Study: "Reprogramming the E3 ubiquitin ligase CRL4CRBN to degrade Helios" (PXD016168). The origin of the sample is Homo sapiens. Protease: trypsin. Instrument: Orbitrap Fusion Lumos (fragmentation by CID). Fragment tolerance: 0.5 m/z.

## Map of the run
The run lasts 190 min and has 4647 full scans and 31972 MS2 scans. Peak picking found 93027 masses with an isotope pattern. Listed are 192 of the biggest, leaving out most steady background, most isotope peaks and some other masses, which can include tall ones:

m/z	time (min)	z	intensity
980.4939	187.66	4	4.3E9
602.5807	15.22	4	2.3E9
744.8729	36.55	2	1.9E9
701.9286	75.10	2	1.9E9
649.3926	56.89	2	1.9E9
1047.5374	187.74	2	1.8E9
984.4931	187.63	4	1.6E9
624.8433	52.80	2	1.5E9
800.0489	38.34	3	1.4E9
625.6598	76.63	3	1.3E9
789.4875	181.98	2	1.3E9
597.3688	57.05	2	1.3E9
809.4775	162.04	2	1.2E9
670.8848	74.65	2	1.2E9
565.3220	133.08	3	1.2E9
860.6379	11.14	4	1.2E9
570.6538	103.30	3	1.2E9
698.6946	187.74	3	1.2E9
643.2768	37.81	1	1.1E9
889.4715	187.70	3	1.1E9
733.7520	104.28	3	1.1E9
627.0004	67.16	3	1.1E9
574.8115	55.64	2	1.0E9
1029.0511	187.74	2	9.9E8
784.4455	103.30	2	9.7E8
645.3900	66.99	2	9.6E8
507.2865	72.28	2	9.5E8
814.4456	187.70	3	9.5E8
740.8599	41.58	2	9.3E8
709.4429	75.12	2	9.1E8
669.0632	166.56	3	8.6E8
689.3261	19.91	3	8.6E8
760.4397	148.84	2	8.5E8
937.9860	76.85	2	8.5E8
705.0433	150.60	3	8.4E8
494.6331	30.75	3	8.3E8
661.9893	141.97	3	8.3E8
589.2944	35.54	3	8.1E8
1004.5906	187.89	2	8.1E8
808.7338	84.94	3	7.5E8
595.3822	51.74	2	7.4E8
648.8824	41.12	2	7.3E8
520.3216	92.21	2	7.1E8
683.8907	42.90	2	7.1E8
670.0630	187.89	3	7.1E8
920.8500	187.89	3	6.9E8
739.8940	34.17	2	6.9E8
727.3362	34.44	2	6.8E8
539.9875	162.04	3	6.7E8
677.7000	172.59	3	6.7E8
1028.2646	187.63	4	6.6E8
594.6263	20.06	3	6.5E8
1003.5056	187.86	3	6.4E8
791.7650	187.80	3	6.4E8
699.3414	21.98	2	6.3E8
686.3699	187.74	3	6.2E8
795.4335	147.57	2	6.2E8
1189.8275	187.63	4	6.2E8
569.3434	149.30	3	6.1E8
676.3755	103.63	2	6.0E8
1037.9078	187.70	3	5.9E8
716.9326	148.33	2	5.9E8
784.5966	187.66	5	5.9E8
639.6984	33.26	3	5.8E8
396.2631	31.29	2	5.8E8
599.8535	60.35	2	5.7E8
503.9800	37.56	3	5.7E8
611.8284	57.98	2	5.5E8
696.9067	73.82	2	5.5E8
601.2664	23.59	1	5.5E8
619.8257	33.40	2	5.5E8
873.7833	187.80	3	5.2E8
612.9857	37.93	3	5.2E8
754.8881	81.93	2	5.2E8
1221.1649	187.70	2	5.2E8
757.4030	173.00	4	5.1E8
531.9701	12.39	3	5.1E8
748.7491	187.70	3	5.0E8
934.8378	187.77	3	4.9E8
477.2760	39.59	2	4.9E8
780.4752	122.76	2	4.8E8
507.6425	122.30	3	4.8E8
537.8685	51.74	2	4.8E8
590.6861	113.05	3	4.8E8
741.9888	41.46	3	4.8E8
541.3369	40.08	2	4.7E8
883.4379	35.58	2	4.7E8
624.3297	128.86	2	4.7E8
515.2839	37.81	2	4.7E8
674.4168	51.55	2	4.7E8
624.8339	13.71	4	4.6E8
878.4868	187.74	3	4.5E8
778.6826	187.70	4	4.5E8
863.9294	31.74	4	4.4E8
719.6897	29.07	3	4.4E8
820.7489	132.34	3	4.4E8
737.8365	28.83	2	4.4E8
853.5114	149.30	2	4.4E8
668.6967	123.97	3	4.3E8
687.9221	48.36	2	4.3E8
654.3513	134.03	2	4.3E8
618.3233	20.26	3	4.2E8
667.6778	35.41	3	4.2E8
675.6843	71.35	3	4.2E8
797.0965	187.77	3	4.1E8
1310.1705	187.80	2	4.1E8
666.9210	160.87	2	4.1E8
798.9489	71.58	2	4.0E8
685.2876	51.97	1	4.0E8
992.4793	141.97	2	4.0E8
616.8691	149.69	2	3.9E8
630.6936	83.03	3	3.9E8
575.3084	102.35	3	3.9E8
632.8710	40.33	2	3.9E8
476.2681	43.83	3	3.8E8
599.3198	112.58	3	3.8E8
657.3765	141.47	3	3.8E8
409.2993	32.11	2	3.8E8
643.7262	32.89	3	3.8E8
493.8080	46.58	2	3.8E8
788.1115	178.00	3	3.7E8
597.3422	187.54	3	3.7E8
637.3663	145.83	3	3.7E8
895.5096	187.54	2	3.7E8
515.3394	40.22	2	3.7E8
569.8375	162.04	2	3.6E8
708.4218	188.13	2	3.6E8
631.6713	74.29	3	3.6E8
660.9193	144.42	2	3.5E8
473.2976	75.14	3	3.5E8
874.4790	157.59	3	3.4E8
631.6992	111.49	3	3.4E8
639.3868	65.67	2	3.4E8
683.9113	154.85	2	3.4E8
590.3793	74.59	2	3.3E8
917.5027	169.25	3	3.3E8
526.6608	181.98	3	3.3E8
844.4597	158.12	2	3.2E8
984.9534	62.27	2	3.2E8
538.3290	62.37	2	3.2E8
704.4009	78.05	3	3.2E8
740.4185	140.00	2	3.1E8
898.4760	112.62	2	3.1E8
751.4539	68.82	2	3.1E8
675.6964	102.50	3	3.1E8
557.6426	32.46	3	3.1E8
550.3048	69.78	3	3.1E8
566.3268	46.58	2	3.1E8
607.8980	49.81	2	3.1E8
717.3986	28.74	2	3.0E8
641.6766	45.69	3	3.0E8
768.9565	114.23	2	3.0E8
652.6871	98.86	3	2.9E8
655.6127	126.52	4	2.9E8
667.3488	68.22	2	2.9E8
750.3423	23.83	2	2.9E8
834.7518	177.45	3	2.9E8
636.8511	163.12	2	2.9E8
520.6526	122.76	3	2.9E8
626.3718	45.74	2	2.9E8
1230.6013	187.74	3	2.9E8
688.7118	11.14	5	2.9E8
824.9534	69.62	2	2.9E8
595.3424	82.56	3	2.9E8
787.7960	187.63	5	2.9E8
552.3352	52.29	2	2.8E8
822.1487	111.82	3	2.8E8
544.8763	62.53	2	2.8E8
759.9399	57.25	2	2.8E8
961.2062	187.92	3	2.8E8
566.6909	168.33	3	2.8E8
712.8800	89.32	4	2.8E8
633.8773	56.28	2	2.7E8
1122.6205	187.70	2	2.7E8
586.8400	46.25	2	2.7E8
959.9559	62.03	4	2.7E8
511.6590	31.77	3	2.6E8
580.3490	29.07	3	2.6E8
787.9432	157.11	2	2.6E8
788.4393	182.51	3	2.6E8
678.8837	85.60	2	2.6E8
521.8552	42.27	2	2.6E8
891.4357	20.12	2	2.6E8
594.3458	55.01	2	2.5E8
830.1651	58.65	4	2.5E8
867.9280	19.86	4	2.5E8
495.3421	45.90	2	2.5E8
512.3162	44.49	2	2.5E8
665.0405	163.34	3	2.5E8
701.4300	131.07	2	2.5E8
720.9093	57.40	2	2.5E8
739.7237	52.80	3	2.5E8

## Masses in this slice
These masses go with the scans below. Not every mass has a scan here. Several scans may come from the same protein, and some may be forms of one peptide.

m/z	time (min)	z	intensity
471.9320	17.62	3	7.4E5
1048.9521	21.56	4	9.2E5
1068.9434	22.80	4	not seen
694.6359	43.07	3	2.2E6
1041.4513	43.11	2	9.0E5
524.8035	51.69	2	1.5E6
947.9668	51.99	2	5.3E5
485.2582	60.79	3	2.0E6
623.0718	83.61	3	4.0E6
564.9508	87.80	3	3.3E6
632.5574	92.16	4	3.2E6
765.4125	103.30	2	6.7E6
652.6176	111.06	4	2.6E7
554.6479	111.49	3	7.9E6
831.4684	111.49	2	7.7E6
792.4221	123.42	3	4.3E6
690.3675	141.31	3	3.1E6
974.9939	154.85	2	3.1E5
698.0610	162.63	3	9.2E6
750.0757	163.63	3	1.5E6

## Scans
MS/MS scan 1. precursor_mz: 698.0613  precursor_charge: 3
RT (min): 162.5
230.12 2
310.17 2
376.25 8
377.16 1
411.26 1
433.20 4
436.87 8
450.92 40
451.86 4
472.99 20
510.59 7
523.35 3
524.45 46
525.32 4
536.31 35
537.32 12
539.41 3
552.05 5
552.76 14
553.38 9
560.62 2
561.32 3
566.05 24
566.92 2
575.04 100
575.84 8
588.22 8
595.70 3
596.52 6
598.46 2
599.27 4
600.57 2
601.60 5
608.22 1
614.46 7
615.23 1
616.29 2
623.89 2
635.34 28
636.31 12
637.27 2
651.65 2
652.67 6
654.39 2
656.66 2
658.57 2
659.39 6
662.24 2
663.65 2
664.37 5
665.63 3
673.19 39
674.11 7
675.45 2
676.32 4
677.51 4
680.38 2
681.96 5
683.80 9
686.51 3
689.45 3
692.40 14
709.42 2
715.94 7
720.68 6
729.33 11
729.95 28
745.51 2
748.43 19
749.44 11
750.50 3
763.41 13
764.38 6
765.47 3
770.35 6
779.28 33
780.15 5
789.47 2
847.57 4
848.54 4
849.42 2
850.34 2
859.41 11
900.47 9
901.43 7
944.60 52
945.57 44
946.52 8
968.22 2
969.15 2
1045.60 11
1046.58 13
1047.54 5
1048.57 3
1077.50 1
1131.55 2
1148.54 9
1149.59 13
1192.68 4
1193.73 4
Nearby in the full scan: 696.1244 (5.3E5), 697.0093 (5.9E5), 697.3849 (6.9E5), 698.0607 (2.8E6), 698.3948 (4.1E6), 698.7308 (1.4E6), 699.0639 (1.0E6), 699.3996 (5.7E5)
Interpreted peaks: 376.25 -> y1; 377.16 -> y1 iso1; 450.92 -> b6^2; 472.99 -> y6^2; 523.35 -> y7^2; 524.45 -> b7^2; 536.31 -> y2; 537.32 -> y2 iso1; 566.05 -> b8-18^2; 575.04 -> b8^2; 616.29 -> b4; 635.34 -> y3; 636.31 -> y3 iso1; 673.19 -> b10^2; 692.40 -> p-18^3; 729.33 -> b11^2; 748.43 -> y4; 749.44 -> y4 iso1; 763.41 -> b5; 764.38 -> b5 iso1; 779.28 -> b12^2; 847.57 -> y5; 859.41 -> b13^2; 900.47 -> b6; 944.60 -> y6; 1045.60 -> y7; 1148.54 -> b8; 1192.68 -> y8
Putative peptide: (+229.16)-EGISFHFTPVLVC(+57.02)K(+229.16), probability 0.99
From: ADP-dependent glucokinase (ADPGK, Q9BRR6)

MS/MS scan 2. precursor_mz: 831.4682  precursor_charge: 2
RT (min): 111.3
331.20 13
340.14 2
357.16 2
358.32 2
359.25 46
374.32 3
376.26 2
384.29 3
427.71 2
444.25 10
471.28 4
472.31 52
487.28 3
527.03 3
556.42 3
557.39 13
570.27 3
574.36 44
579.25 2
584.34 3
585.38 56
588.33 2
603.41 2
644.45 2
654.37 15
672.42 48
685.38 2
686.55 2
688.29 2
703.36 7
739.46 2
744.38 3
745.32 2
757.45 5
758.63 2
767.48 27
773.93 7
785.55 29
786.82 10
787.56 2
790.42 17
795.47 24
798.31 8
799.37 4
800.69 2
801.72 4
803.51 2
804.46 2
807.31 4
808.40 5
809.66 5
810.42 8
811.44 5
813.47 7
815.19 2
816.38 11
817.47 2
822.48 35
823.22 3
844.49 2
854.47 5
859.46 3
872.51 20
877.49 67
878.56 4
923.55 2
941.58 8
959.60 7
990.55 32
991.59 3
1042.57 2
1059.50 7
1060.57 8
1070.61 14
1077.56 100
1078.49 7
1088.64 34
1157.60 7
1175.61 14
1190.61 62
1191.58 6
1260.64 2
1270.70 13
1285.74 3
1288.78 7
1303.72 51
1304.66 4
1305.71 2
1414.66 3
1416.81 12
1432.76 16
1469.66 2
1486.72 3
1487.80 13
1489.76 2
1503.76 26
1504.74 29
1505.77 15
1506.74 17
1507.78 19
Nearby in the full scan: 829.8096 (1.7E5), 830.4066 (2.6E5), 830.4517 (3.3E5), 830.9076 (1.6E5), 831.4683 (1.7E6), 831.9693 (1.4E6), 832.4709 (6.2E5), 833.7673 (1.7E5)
Interpreted peaks: 331.20 -> a1; 359.25 -> b1; 374.32 -> y3; 444.25 -> a2; 472.31 -> b2; 487.28 -> y4; 556.42 -> y5-18; 557.39 -> a3; 574.36 -> y5; 585.38 -> b3; 644.45 -> a4; 654.37 -> b4-18; 672.42 -> b4; 685.38 -> y6-18; 703.36 -> y6; 757.45 -> a5; 767.48 -> b5-18; 785.55 -> b5; 790.42 -> y7; 822.48 -> p-18^2; 854.47 -> b6-18; 859.46 -> y8-18; 872.51 -> b6; 877.49 -> y8; 878.56 -> y8 iso1; 941.58 -> b7-18; 959.60 -> b7; 990.55 -> y9; 991.59 -> y9 iso1; 1059.50 -> y10-18; 1070.61 -> b8-18; 1077.56 -> y10; 1078.49 -> y10 iso1; 1088.64 -> b8; 1157.60 -> b9-18; 1175.61 -> b9; 1190.61 -> y11; 1191.58 -> y11 iso1; 1270.70 -> b10-18; 1285.74 -> y12-18; 1288.78 -> b10; 1303.72 -> y12; 1304.66 -> y12 iso1; 1416.81 -> b11; 1487.80 -> b12
Putative peptide: (+229.16)-ELLSISSESLQAR, probability 0.99
From: Suppressor of IKBKE 1 (SIKE1, Q9BRV8)

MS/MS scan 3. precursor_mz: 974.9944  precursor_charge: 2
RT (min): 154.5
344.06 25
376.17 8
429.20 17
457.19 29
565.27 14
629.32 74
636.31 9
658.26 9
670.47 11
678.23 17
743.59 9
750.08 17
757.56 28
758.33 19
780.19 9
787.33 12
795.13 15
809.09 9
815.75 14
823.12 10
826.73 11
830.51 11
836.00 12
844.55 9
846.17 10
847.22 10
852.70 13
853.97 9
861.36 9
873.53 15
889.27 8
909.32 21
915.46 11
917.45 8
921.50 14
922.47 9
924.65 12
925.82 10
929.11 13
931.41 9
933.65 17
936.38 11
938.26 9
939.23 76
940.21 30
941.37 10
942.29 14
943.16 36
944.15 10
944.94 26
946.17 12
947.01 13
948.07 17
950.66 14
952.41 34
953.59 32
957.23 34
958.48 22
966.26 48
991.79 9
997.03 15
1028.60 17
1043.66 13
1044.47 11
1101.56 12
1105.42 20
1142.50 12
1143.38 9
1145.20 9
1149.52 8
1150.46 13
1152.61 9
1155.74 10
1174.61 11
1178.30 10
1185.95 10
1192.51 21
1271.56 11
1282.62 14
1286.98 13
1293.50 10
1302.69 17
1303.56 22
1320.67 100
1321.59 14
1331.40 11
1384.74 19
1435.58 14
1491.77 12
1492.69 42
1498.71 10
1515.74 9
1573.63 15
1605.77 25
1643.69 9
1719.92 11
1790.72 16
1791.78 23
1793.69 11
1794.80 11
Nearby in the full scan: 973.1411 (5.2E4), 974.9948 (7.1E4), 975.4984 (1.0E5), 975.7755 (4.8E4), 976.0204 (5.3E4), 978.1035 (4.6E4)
Interpreted peaks: 344.06 -> b1; 429.20 -> a2; 457.19 -> b2; 565.27 -> y4; 629.32 -> b4; 678.23 -> y5; 844.55 -> b6; 915.46 -> b7; 921.50 -> y7; 922.47 -> y7 iso1; 966.26 -> p-18^2; 1028.60 -> b8; 1105.42 -> y9; 1142.50 -> b9; 1143.38 -> b9 iso1; 1192.51 -> y10; 1271.56 -> b10; 1303.56 -> y11-17; 1320.67 -> y11; 1321.59 -> y11 iso1; 1384.74 -> b11; 1435.58 -> y12; 1492.69 -> y13; 1498.71 -> b12-17; 1515.74 -> b12; 1605.77 -> y14
Putative peptide: (+229.16)-NIGDQSAINELMQMR, probability 0.99
From: Signal recognition particle subunit SRP68 (SRP68, Q9UHB9)

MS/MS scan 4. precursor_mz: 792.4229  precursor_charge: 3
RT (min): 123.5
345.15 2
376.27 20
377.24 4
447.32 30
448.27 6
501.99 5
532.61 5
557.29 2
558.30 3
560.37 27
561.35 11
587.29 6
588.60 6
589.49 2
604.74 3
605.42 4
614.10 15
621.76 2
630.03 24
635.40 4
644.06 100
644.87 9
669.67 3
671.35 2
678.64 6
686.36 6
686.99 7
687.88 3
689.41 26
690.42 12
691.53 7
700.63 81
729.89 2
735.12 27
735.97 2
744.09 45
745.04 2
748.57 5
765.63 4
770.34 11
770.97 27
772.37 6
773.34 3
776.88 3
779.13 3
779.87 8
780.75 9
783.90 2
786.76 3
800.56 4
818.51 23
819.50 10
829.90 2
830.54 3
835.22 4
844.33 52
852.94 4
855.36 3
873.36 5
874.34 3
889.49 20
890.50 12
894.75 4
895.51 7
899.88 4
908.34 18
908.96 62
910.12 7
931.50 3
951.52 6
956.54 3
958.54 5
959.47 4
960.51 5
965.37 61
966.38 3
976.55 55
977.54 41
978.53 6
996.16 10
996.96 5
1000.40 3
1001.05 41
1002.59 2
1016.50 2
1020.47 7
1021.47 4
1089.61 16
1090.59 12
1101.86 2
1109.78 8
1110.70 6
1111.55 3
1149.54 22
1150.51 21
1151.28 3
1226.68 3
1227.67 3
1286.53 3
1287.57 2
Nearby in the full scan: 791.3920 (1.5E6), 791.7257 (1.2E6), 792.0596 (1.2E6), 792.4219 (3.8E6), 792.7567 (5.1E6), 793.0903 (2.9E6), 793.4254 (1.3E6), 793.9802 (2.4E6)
Interpreted peaks: 345.15 -> b1; 376.27 -> y1; 377.24 -> y1 iso1; 447.32 -> y2; 448.27 -> y2 iso1; 560.37 -> y3; 561.35 -> y3 iso1; 587.29 -> b3; 614.10 -> y9^2; 644.06 -> b9^2; 689.41 -> y4; 690.42 -> y4 iso1; 700.63 -> b10^2; 735.12 -> b11-18^2; 744.09 -> b11^2; 770.34 -> b12-18^2; 772.37 -> b5; 773.34 -> b5 iso1; 818.51 -> y5; 819.50 -> y5 iso1; 844.33 -> b13^2; 873.36 -> b6; 874.34 -> b6 iso1; 889.49 -> y6; 890.50 -> y6 iso1; 908.34 -> b14^2; 958.54 -> y7-18; 965.37 -> b15^2; 976.55 -> y7; 977.54 -> y7 iso1; 1020.47 -> b7; 1021.47 -> b7 iso1; 1089.61 -> y8; 1090.59 -> y8 iso1; 1149.54 -> b8; 1226.68 -> y9; 1286.53 -> b9; 1287.57 -> b9 iso1
Putative peptide: (+229.16)-DLEGQTFEHLSAEELAK(+229.16), probability 0.99
From: Deubiquitinase MYSM1 (MYSM1, Q5VVJ2)

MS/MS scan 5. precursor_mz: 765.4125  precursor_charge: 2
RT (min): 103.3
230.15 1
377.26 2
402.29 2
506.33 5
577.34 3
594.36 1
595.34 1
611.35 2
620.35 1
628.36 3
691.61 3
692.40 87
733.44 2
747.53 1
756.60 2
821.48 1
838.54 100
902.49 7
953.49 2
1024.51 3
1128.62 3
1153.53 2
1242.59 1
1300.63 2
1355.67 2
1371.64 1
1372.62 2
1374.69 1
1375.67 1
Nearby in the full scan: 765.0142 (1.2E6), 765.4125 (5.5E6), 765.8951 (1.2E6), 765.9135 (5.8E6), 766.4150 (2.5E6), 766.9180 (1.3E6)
Interpreted peaks: 377.26 -> b1; 402.29 -> y3; 506.33 -> b2; 577.34 -> b3; 628.36 -> y5; 692.40 -> b4; 838.54 -> y7; 902.49 -> b6; 1024.51 -> y9; 1128.62 -> b8; 1153.53 -> y10; 1242.59 -> b9
Putative peptide: (+229.16)-FEADPLPENIR, probability 0.99
From: Phosphatidylinositol 4-kinase type 2-beta (PI4K2B, Q8TCG2)

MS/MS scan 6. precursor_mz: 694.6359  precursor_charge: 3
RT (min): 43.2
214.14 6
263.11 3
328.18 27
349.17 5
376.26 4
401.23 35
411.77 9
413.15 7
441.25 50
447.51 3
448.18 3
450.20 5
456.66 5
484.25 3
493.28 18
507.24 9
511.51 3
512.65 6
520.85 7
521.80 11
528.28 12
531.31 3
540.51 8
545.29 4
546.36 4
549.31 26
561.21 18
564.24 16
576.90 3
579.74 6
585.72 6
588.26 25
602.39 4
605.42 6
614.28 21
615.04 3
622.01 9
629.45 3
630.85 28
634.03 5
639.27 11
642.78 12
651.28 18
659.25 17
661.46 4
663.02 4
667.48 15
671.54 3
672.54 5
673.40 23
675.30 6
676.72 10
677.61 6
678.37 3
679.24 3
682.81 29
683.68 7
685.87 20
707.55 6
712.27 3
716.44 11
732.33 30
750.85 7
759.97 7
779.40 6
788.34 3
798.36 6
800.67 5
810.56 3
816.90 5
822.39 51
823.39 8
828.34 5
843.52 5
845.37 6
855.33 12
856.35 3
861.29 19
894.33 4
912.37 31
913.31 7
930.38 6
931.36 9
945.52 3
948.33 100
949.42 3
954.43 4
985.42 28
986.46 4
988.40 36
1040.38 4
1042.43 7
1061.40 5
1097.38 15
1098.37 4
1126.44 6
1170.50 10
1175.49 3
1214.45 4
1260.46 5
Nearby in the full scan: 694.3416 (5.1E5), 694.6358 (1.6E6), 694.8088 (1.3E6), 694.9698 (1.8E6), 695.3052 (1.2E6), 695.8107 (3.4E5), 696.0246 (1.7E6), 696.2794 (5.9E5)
Interpreted peaks: 401.23 -> b3; 411.77 -> b8^2; 450.20 -> y3; 493.28 -> b9^2; 507.24 -> y4; 520.85 -> y10^2; 521.80 -> b10^2; 545.29 -> b5; 549.31 -> y11^2; 564.24 -> y5; 585.72 -> b11^2; 602.39 -> b6; 614.28 -> b12^2; 630.85 -> y12^2; 642.78 -> b13^2; 651.28 -> y6; 659.25 -> b7; 712.27 -> y13^2; 716.44 -> b14^2; 788.34 -> b16^2; 798.36 -> y7; 816.90 -> b17^2; 822.39 -> b8; 823.39 -> b8 iso1; 845.37 -> b18^2; 855.33 -> y8; 856.35 -> y8 iso1; 861.29 -> y18-17^2 or y18-18^2; 894.33 -> y9-18; 912.37 -> y9; 913.31 -> y9 iso1; 954.43 -> b19^2; 985.42 -> b9; 986.46 -> b9 iso1; 1040.38 -> y10; 1042.43 -> b10; 1097.38 -> y11; 1098.37 -> y11 iso1; 1170.50 -> b11; 1260.46 -> y12
Putative peptide: (+229.16)-GGGGSGGYYGQGGM(+15.99)SGGGW(+31.99)R, probability 0.90
From: Heterogeneous nuclear ribonucleoprotein H3 (HNRNPH3, P31942)

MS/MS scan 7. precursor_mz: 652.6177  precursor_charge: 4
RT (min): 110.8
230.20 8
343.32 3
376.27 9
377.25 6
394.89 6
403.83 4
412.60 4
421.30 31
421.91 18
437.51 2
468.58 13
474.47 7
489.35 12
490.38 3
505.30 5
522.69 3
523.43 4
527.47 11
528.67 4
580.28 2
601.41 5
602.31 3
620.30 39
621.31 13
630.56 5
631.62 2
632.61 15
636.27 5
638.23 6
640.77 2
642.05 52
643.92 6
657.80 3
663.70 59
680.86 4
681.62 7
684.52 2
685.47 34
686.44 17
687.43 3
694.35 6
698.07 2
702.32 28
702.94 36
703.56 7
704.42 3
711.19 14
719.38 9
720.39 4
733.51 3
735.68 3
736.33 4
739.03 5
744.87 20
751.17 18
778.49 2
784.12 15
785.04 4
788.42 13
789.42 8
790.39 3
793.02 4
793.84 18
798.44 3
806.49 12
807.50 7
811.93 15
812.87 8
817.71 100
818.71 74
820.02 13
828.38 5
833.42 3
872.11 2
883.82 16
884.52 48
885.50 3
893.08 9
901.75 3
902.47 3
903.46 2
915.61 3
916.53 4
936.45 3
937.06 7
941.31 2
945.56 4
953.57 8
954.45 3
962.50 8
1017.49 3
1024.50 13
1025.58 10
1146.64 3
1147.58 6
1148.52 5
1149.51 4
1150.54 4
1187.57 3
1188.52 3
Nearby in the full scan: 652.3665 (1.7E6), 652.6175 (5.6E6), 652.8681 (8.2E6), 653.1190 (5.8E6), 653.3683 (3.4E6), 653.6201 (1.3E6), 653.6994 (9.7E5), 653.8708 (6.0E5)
Interpreted peaks: 376.27 -> y1; 421.30 -> y5^2; 489.35 -> y2; 490.38 -> y2 iso1; 505.30 -> b2; 527.47 -> y7^2; 620.30 -> b3; 621.31 -> b3 iso1; 663.70 -> y15^3; 685.47 -> y4; 686.44 -> y4 iso1; 711.19 -> y10^2; 719.38 -> b4; 720.39 -> b4 iso1; 744.87 -> b17^3 or y17^3; 788.42 -> b5-18; 806.49 -> b5; 807.50 -> b5 iso1; 883.82 -> b13^2; 953.57 -> b6; 954.45 -> b6 iso1; 1024.50 -> b7; 1025.58 -> b7 iso1; 1187.57 -> b8
Putative peptide: (+229.16)-FQDVSFAYPNRPDRPVLK(+229.16), probability 0.99
From: Antigen peptide transporter 2 (TAP2, Q03519)

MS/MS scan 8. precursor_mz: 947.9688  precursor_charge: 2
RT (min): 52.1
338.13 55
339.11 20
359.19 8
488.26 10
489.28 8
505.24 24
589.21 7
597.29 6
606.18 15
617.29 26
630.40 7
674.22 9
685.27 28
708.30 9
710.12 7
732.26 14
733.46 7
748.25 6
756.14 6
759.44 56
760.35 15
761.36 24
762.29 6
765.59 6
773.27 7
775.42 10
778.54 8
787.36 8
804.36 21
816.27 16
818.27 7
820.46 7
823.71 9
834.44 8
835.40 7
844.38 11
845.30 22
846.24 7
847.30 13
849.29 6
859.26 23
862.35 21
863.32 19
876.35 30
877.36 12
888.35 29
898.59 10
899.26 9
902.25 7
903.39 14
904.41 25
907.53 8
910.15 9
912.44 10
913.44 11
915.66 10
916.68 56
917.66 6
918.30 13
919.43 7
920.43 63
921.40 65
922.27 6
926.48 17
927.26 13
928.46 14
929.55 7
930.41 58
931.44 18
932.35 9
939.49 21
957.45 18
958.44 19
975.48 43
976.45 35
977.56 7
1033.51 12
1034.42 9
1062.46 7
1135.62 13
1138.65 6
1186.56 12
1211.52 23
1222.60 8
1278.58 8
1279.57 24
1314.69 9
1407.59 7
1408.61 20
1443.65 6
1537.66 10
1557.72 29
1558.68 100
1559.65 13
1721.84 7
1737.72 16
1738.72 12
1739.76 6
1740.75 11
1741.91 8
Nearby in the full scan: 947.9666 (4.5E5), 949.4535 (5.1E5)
Interpreted peaks: 338.13 -> y2; 359.19 -> b1; 488.26 -> b2; 589.21 -> a3; 617.29 -> b3; 674.22 -> b4; 761.36 -> b5; 762.29 -> b5 iso1; 834.44 -> a6; 844.38 -> b6-18; 862.35 -> b6; 903.39 -> y7-17; 920.43 -> y7; 957.45 -> b7-18; 975.48 -> b7; 1033.51 -> y8; 1034.42 -> y8 iso1; 1278.58 -> y11; 1407.59 -> y12; 1557.72 -> b12
Putative peptide: (+229.16)-EEEGSTIPIQEDYR, probability 0.99
From: CD27 antigen (CD27, P26842)

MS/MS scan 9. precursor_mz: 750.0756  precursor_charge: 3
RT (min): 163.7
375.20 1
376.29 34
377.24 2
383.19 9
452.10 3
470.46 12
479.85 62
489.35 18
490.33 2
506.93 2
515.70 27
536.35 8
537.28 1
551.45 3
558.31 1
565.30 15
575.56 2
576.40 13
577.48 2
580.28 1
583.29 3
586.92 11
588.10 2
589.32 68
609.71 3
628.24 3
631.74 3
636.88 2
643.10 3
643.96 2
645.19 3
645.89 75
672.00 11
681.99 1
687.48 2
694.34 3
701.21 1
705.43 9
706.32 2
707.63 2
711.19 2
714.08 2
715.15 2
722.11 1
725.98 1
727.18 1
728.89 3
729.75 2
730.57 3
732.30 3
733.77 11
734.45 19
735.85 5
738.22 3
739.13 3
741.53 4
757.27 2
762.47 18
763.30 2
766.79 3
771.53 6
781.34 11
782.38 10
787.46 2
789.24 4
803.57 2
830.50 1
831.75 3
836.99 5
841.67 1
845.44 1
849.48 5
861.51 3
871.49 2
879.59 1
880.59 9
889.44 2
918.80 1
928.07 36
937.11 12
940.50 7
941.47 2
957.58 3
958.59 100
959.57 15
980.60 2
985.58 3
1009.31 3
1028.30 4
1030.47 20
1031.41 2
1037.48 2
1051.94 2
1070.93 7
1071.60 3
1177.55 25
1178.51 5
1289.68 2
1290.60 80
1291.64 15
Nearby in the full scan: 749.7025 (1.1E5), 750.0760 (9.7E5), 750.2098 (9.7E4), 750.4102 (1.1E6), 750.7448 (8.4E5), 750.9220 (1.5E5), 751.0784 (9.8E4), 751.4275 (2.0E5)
Interpreted peaks: 376.29 -> y1; 377.24 -> y1 iso1; 479.85 -> y7^2; 489.35 -> y2; 490.33 -> y2 iso1; 515.70 -> b7^2; 536.35 -> y8^2; 576.40 -> y3; 577.48 -> y3 iso1; 589.32 -> b8^2; 694.34 -> b10^2; 705.43 -> y4; 706.32 -> y4 iso1; 762.47 -> y5; 763.30 -> y5 iso1; 836.99 -> b13^2; 861.51 -> y6; 880.59 -> b14^2; 928.07 -> b15-18^2; 937.11 -> b15^2; 958.59 -> y7; 959.57 -> y7 iso1; 1030.47 -> b7; 1031.41 -> b7 iso1; 1071.60 -> y8; 1177.55 -> b8; 1178.51 -> b8 iso1; 1290.60 -> b9; 1291.64 -> b9 iso1
Putative peptide: (+229.16)-DLEQDEAFIPVGESLK(+229.16), probability 0.99
From: Bone morphogenetic protein receptor type-1A (BMPR1A, P36894)

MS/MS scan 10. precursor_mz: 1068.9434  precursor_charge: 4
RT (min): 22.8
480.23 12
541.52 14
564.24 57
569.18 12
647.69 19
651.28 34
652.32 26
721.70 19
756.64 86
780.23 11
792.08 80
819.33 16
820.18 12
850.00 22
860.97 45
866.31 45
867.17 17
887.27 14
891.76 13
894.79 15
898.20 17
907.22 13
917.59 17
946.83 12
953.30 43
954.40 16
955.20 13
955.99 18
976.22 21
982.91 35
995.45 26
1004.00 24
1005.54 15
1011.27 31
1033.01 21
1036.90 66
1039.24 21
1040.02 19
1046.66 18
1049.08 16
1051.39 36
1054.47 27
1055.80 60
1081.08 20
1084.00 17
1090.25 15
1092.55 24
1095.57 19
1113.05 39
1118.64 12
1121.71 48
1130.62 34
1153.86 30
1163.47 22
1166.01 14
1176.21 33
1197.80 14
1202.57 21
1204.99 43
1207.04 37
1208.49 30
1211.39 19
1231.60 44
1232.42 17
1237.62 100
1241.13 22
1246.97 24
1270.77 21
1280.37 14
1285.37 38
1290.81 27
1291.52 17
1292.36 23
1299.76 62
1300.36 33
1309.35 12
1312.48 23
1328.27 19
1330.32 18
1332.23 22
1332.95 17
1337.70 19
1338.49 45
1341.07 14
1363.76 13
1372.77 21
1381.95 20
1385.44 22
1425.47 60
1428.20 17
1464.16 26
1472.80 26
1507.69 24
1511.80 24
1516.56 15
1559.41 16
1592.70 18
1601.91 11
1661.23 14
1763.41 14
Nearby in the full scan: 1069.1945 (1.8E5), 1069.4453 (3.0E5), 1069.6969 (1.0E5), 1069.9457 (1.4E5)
Interpreted peaks: 480.23 -> b2; 541.52 -> b8^2; 564.24 -> y6; 651.28 -> y7; 756.64 -> b12^2; 792.08 -> b13^2; 866.31 -> y9; 867.17 -> y9 iso1; 953.30 -> y10; 954.40 -> y10 iso1; 1054.47 -> y11; 1241.13 -> b21-18^2; 1299.76 -> b22^2; 1312.48 -> y14-17; 1381.95 -> y28^2; 1428.20 -> b25-18^2; 1472.80 -> b26^2 or y30-18^2; 1511.80 -> b12; 1516.56 -> b27^2
Putative peptide: (+229.16)-LHSAEQDADDEAADDTDDTS(+79.97)SVTSSASSTTSSQSGSGTSR, probability 0.15 or (+229.16)-LHSAEQDADDEAADDTDDTSSVTS(+79.97)SASSTTSSQSGSGTSR, probability 0.15 or (+229.16)-LHSAEQDADDEAADDTDDTSS(+79.97)VTSSASSTTSSQSGSGTSR, probability 0.15 or (+229.16)-LHSAEQDADDEAADDTDDTSSVTSS(+79.97)ASSTTSSQSGSGTSR, probability 0.10 or anything else, probability 0.45
From: (E3-independent) E2 ubiquitin-conjugating enzyme (UBE2O, Q9C0C9), if the peptide is right

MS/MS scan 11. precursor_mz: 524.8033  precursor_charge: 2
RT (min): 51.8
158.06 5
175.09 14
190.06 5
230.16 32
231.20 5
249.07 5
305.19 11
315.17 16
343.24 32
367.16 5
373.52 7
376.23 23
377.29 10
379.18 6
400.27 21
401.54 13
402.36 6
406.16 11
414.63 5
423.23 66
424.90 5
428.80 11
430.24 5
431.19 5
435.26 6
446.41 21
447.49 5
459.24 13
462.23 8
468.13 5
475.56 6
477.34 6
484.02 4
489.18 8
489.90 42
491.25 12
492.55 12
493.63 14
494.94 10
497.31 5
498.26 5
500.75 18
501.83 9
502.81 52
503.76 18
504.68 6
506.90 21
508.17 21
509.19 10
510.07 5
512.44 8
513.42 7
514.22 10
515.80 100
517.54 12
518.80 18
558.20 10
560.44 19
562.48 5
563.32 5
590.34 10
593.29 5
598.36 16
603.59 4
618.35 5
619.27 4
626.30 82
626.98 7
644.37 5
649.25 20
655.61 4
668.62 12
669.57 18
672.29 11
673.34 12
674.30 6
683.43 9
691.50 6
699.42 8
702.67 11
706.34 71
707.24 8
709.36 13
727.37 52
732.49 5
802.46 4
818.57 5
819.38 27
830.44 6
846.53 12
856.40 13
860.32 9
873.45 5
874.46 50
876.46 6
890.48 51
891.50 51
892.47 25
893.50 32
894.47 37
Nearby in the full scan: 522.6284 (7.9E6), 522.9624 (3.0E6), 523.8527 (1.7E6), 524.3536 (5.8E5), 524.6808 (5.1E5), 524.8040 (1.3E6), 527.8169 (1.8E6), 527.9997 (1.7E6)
Interpreted peaks: 158.06 -> y1-17; 175.09 -> y1; 305.19 -> y2-17; 315.17 -> a1; 343.24 -> b1; 400.27 -> b2; 406.16 -> y3-17; 423.23 -> y3; 497.31 -> b3; 515.80 -> p-18^2; 598.36 -> a4; 626.30 -> b4; 649.25 -> y5; 699.42 -> a5; 706.34 -> y6; 707.24 -> y6 iso1; 709.36 -> b5-18; 727.37 -> b5; 856.40 -> b6-18; 874.46 -> b6
Putative peptide: (+229.16)-LGPETFR, probability 0.98
From: SCAN domain-containing protein 1 (SCAND1, P57086)

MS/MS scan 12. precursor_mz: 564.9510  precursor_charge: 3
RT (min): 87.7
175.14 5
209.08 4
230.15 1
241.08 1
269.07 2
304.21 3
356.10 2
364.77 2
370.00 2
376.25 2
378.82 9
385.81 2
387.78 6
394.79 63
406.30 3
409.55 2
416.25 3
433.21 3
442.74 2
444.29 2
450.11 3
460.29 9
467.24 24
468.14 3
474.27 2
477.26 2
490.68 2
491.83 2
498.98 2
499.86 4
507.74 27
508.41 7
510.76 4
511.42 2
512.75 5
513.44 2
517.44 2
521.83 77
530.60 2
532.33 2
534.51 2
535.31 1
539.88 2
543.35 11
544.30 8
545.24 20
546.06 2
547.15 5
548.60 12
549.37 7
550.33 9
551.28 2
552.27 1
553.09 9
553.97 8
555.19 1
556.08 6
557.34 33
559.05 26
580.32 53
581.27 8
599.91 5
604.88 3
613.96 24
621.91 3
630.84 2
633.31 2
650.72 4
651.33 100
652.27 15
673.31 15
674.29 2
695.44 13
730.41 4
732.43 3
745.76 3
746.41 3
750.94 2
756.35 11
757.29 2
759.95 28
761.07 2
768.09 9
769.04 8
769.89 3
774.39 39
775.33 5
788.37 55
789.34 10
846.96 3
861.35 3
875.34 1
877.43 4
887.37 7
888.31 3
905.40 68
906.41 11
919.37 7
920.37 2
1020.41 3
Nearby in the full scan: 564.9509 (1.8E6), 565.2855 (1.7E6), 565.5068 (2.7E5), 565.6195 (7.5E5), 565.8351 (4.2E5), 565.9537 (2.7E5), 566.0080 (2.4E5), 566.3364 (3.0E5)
Interpreted peaks: 175.14 -> y1; 304.21 -> y2; 394.79 -> y6^2; 416.25 -> b1; 460.29 -> y7^2; 467.24 -> y3; 468.14 -> y3 iso1; 510.76 -> y8^2; 521.83 -> b6^2; 545.24 -> b2; 546.06 -> b2 iso1; 557.34 -> b7^2; 559.05 -> p-18^3; 580.32 -> y4; 581.27 -> y4 iso1; 613.96 -> b8^2; 651.33 -> y5; 652.27 -> y5 iso1; 673.31 -> b3; 674.29 -> b3 iso1; 695.44 -> b9^2; 756.35 -> b4-18; 757.29 -> b4-18 iso1; 759.95 -> b10^2; 774.39 -> b4; 775.33 -> b4 iso1; 788.37 -> y6; 789.34 -> y6 iso1; 887.37 -> b5-18; 888.31 -> b5-18 iso1; 905.40 -> b5; 906.41 -> b5 iso1; 919.37 -> y7; 920.37 -> y7 iso1; 1020.41 -> y8
Putative peptide: (+229.16)-WEQTMHAIYER, probability 0.99
From: Malonyl-CoA-acyl carrier protein transacylase, mitochondrial (MCAT, Q8IVS2)

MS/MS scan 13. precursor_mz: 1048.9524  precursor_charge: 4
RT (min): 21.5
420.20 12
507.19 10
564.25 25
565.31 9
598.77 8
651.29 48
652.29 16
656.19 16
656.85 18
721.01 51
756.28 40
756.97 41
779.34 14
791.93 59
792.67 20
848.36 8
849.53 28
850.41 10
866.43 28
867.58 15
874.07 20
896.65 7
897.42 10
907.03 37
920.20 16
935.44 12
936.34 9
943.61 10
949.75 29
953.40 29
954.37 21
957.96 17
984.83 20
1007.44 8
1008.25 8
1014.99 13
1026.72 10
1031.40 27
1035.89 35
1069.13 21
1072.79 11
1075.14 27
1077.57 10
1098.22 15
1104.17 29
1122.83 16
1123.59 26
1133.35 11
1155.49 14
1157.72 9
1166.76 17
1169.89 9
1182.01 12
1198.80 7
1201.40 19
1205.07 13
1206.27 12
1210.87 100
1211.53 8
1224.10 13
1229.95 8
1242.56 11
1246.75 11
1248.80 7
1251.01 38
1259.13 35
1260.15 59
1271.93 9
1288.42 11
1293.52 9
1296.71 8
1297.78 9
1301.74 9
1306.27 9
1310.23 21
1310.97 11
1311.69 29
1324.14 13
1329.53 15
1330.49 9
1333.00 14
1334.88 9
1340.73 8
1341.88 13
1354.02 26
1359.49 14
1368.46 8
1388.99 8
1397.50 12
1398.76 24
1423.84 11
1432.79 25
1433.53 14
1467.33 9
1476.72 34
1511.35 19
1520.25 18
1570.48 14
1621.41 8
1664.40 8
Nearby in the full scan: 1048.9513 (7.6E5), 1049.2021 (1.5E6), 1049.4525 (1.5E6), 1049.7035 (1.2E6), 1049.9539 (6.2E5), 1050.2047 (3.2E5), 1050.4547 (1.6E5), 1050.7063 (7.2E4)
Interpreted peaks: 420.20 -> y4; 507.19 -> y5; 564.25 -> y6; 565.31 -> y6 iso1; 598.77 -> b9^2; 651.29 -> y7; 652.29 -> y7 iso1; 721.01 -> b11^2; 756.28 -> b12^2; 779.34 -> y8; 791.93 -> b13^2; 848.36 -> y9-18; 849.53 -> b14^2; 866.43 -> y9; 867.58 -> y9 iso1; 907.03 -> b15^2; 935.44 -> y10-18; 953.40 -> y10; 954.37 -> y10 iso1; 1014.99 -> b17^2; 1155.49 -> y12; 1166.76 -> b20^2; 1242.56 -> y13; 1248.80 -> y26^2; 1251.01 -> b22-18^2 or b22-17^2; 1306.27 -> y27^2; 1310.23 -> b23^2; 1311.69 -> b10; 1329.53 -> y14; 1330.49 -> y14 iso1; 1341.88 -> y28^2; 1354.02 -> b24^2; 1432.79 -> b26^2 or y30-18^2; 1570.48 -> b29^2; 1664.40 -> b31^2
Putative peptide: (+229.16)-LHSAEQDADDEAADDTDDTSSVTSSASSTTSSQSGSGTSR, probability 0.99
From: (E3-independent) E2 ubiquitin-conjugating enzyme (UBE2O, Q9C0C9)

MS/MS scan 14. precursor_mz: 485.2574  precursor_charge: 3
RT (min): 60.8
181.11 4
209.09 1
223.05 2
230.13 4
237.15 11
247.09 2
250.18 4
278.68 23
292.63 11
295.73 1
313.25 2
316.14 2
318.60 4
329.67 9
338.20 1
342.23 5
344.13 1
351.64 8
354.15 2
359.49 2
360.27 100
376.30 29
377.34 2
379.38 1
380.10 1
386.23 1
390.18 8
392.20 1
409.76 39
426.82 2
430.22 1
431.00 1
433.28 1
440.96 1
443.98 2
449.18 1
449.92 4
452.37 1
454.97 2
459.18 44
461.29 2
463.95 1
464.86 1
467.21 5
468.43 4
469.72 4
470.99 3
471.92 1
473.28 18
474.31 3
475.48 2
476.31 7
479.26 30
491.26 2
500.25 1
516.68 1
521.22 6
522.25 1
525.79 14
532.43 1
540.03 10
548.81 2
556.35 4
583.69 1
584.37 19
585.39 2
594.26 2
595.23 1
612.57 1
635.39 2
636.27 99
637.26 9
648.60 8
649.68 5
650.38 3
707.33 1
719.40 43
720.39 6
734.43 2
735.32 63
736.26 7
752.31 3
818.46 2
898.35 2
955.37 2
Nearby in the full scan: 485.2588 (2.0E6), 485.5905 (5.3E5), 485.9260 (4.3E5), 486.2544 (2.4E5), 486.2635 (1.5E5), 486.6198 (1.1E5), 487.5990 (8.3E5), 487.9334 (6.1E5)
Interpreted peaks: 237.15 -> y2^2; 278.68 -> y3^2; 360.27 -> y4^2; 376.30 -> y1; 377.34 -> y1 iso1; 390.18 -> b1; 409.76 -> y5^2; 467.21 -> y6^2; 473.28 -> y2; 474.31 -> y2 iso1; 479.26 -> p-18^3; 491.26 -> b6^2; 521.22 -> b2; 522.25 -> b2 iso1; 540.03 -> b7^2; 556.35 -> y3; 636.27 -> b3; 637.26 -> b3 iso1; 719.40 -> y4; 720.39 -> y4 iso1; 735.32 -> b4; 736.26 -> b4 iso1; 818.46 -> y5; 898.35 -> b5
Putative peptide: (+229.16)-C(+57.02)MDVYT(-18.01)PK(+229.16), probability 0.90
From: Casein kinase II subunit beta (CSNK2B, P67870)

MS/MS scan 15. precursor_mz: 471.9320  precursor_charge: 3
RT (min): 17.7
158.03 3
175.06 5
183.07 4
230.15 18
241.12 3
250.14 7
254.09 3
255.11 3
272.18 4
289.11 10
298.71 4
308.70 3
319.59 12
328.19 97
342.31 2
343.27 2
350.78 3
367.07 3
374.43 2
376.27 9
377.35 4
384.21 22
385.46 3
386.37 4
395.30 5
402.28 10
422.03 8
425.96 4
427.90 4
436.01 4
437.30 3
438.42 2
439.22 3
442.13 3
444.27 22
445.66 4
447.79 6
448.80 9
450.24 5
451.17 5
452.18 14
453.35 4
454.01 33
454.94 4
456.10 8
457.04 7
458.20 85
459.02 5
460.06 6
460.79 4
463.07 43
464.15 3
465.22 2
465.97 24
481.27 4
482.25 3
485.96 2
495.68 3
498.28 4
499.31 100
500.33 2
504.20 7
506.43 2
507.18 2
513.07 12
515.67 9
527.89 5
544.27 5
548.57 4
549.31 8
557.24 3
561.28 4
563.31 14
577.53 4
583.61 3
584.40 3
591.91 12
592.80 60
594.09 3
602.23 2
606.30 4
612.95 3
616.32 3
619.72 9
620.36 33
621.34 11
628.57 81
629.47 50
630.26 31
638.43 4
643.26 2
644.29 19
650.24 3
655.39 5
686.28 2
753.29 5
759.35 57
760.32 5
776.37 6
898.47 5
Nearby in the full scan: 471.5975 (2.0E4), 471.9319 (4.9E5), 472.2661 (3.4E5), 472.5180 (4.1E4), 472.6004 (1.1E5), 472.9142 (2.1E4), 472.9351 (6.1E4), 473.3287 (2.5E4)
Interpreted peaks: 175.06 -> y1; 250.14 -> y5^2; 289.11 -> y3; 328.19 -> y6^2; 384.21 -> b2; 402.28 -> y4; 458.20 -> b6^2; 465.97 -> p-18^3; 481.27 -> b3; 499.31 -> y5; 500.33 -> y5 iso1; 515.67 -> y9^2; 544.27 -> y10^2; 563.31 -> b8^2; 591.91 -> b9^2; 620.36 -> b10^2; 644.29 -> b4; 655.39 -> y6; 759.35 -> b5; 760.32 -> b5 iso1
Putative peptide: (+229.16)-PGPYDRPIGGR, probability 0.99
From: Heterogeneous nuclear ribonucleoprotein H3 (HNRNPH3, P31942)

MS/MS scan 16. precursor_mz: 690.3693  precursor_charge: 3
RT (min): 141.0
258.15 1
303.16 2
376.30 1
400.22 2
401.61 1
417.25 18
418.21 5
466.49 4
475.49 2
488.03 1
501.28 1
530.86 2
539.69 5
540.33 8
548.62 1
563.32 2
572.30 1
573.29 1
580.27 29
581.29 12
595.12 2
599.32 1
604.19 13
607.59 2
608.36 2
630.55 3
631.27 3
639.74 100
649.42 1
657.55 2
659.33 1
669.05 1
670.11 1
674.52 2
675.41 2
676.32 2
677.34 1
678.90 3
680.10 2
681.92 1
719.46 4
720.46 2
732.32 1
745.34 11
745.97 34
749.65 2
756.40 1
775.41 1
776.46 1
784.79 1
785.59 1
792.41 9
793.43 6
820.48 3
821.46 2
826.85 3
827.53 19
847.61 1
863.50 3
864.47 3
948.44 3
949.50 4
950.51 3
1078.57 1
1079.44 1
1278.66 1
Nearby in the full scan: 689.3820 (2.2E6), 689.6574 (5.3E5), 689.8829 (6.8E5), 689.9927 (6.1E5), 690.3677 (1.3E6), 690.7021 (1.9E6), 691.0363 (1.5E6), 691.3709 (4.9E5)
Interpreted peaks: 400.22 -> y3-17; 417.25 -> y3; 418.21 -> y3 iso1; 530.86 -> b8-18^2; 539.69 -> b8^2; 563.32 -> y4-17; 580.27 -> y4; 581.29 -> y4 iso1; 604.19 -> b9^2; 630.55 -> b10-18^2; 639.74 -> b10^2; 719.46 -> b5; 720.46 -> b5 iso1; 745.34 -> b12^2; 792.41 -> y6; 820.48 -> b6; 821.46 -> b6 iso1; 826.85 -> b13^2; 863.50 -> y7; 949.50 -> b7; 950.51 -> b7 iso1; 1078.57 -> b8
Putative peptide: (+229.16)-LASAFTEEQAVLYNQR, probability 0.99
From: Signal recognition particle subunit SRP68 (SRP68, Q9UHB9)

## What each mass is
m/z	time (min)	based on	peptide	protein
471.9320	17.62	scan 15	(+229.16)-PGPYDRPIGGR	HNRNPH3
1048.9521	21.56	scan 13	(+229.16)-LHSAEQDADDEAADDTDDTSSVTSSASSTTSSQSGSGTSR	UBE2O
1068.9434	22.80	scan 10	(+229.16)-LHSAEQDADDEAADDTDDTS(+79.97)SVTSSASSTTSSQSGSGTSR (only a guess)	UBE2O, if the peptide is right
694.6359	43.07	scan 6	(+229.16)-GGGGSGGYYGQGGM(+15.99)SGGGW(+31.99)R	HNRNPH3
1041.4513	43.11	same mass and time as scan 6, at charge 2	(+229.16)-GGGGSGGYYGQGGM(+15.99)SGGGW(+31.99)R	HNRNPH3
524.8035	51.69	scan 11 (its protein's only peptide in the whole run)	(+229.16)-LGPETFR	SCAND1 (rests on one peptide)
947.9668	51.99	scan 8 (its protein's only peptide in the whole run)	(+229.16)-EEEGSTIPIQEDYR	CD27 (rests on one peptide)
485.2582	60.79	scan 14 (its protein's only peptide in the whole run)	(+229.16)-C(+57.02)MDVYT(-18.01)PK(+229.16)	CSNK2B (rests on one peptide)
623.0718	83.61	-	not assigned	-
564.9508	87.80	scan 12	(+229.16)-WEQTMHAIYER	MCAT
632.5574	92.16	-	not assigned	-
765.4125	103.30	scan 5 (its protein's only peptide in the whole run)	(+229.16)-FEADPLPENIR	PI4K2B (rests on one peptide)
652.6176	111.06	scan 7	(+229.16)-FQDVSFAYPNRPDRPVLK(+229.16)	TAP2
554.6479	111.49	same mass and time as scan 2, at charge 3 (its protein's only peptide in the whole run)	(+229.16)-ELLSISSESLQAR	SIKE1 (rests on one peptide)
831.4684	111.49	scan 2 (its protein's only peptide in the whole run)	(+229.16)-ELLSISSESLQAR	SIKE1 (rests on one peptide)
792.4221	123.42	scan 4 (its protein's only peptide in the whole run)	(+229.16)-DLEGQTFEHLSAEELAK(+229.16)	MYSM1 (rests on one peptide)
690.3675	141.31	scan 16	(+229.16)-LASAFTEEQAVLYNQR	SRP68
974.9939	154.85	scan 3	(+229.16)-NIGDQSAINELMQMR	SRP68
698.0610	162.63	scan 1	(+229.16)-EGISFHFTPVLVC(+57.02)K(+229.16)	ADPGK
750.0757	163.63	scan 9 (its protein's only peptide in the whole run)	(+229.16)-DLEQDEAFIPVGESLK(+229.16)	BMPR1A (rests on one peptide)

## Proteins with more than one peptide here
- Scans 3 and 16: 2 peptides of Signal recognition particle subunit SRP68 (SRP68, Q9UHB9). These scans cover residues 221-236 and 250-264 of its 627 residues.
- Scans 6 and 15: 2 peptides of Heterogeneous nuclear ribonucleoprotein H3 (HNRNPH3, P31942). These scans cover residues 111-121 and 324-343 of its 346 residues.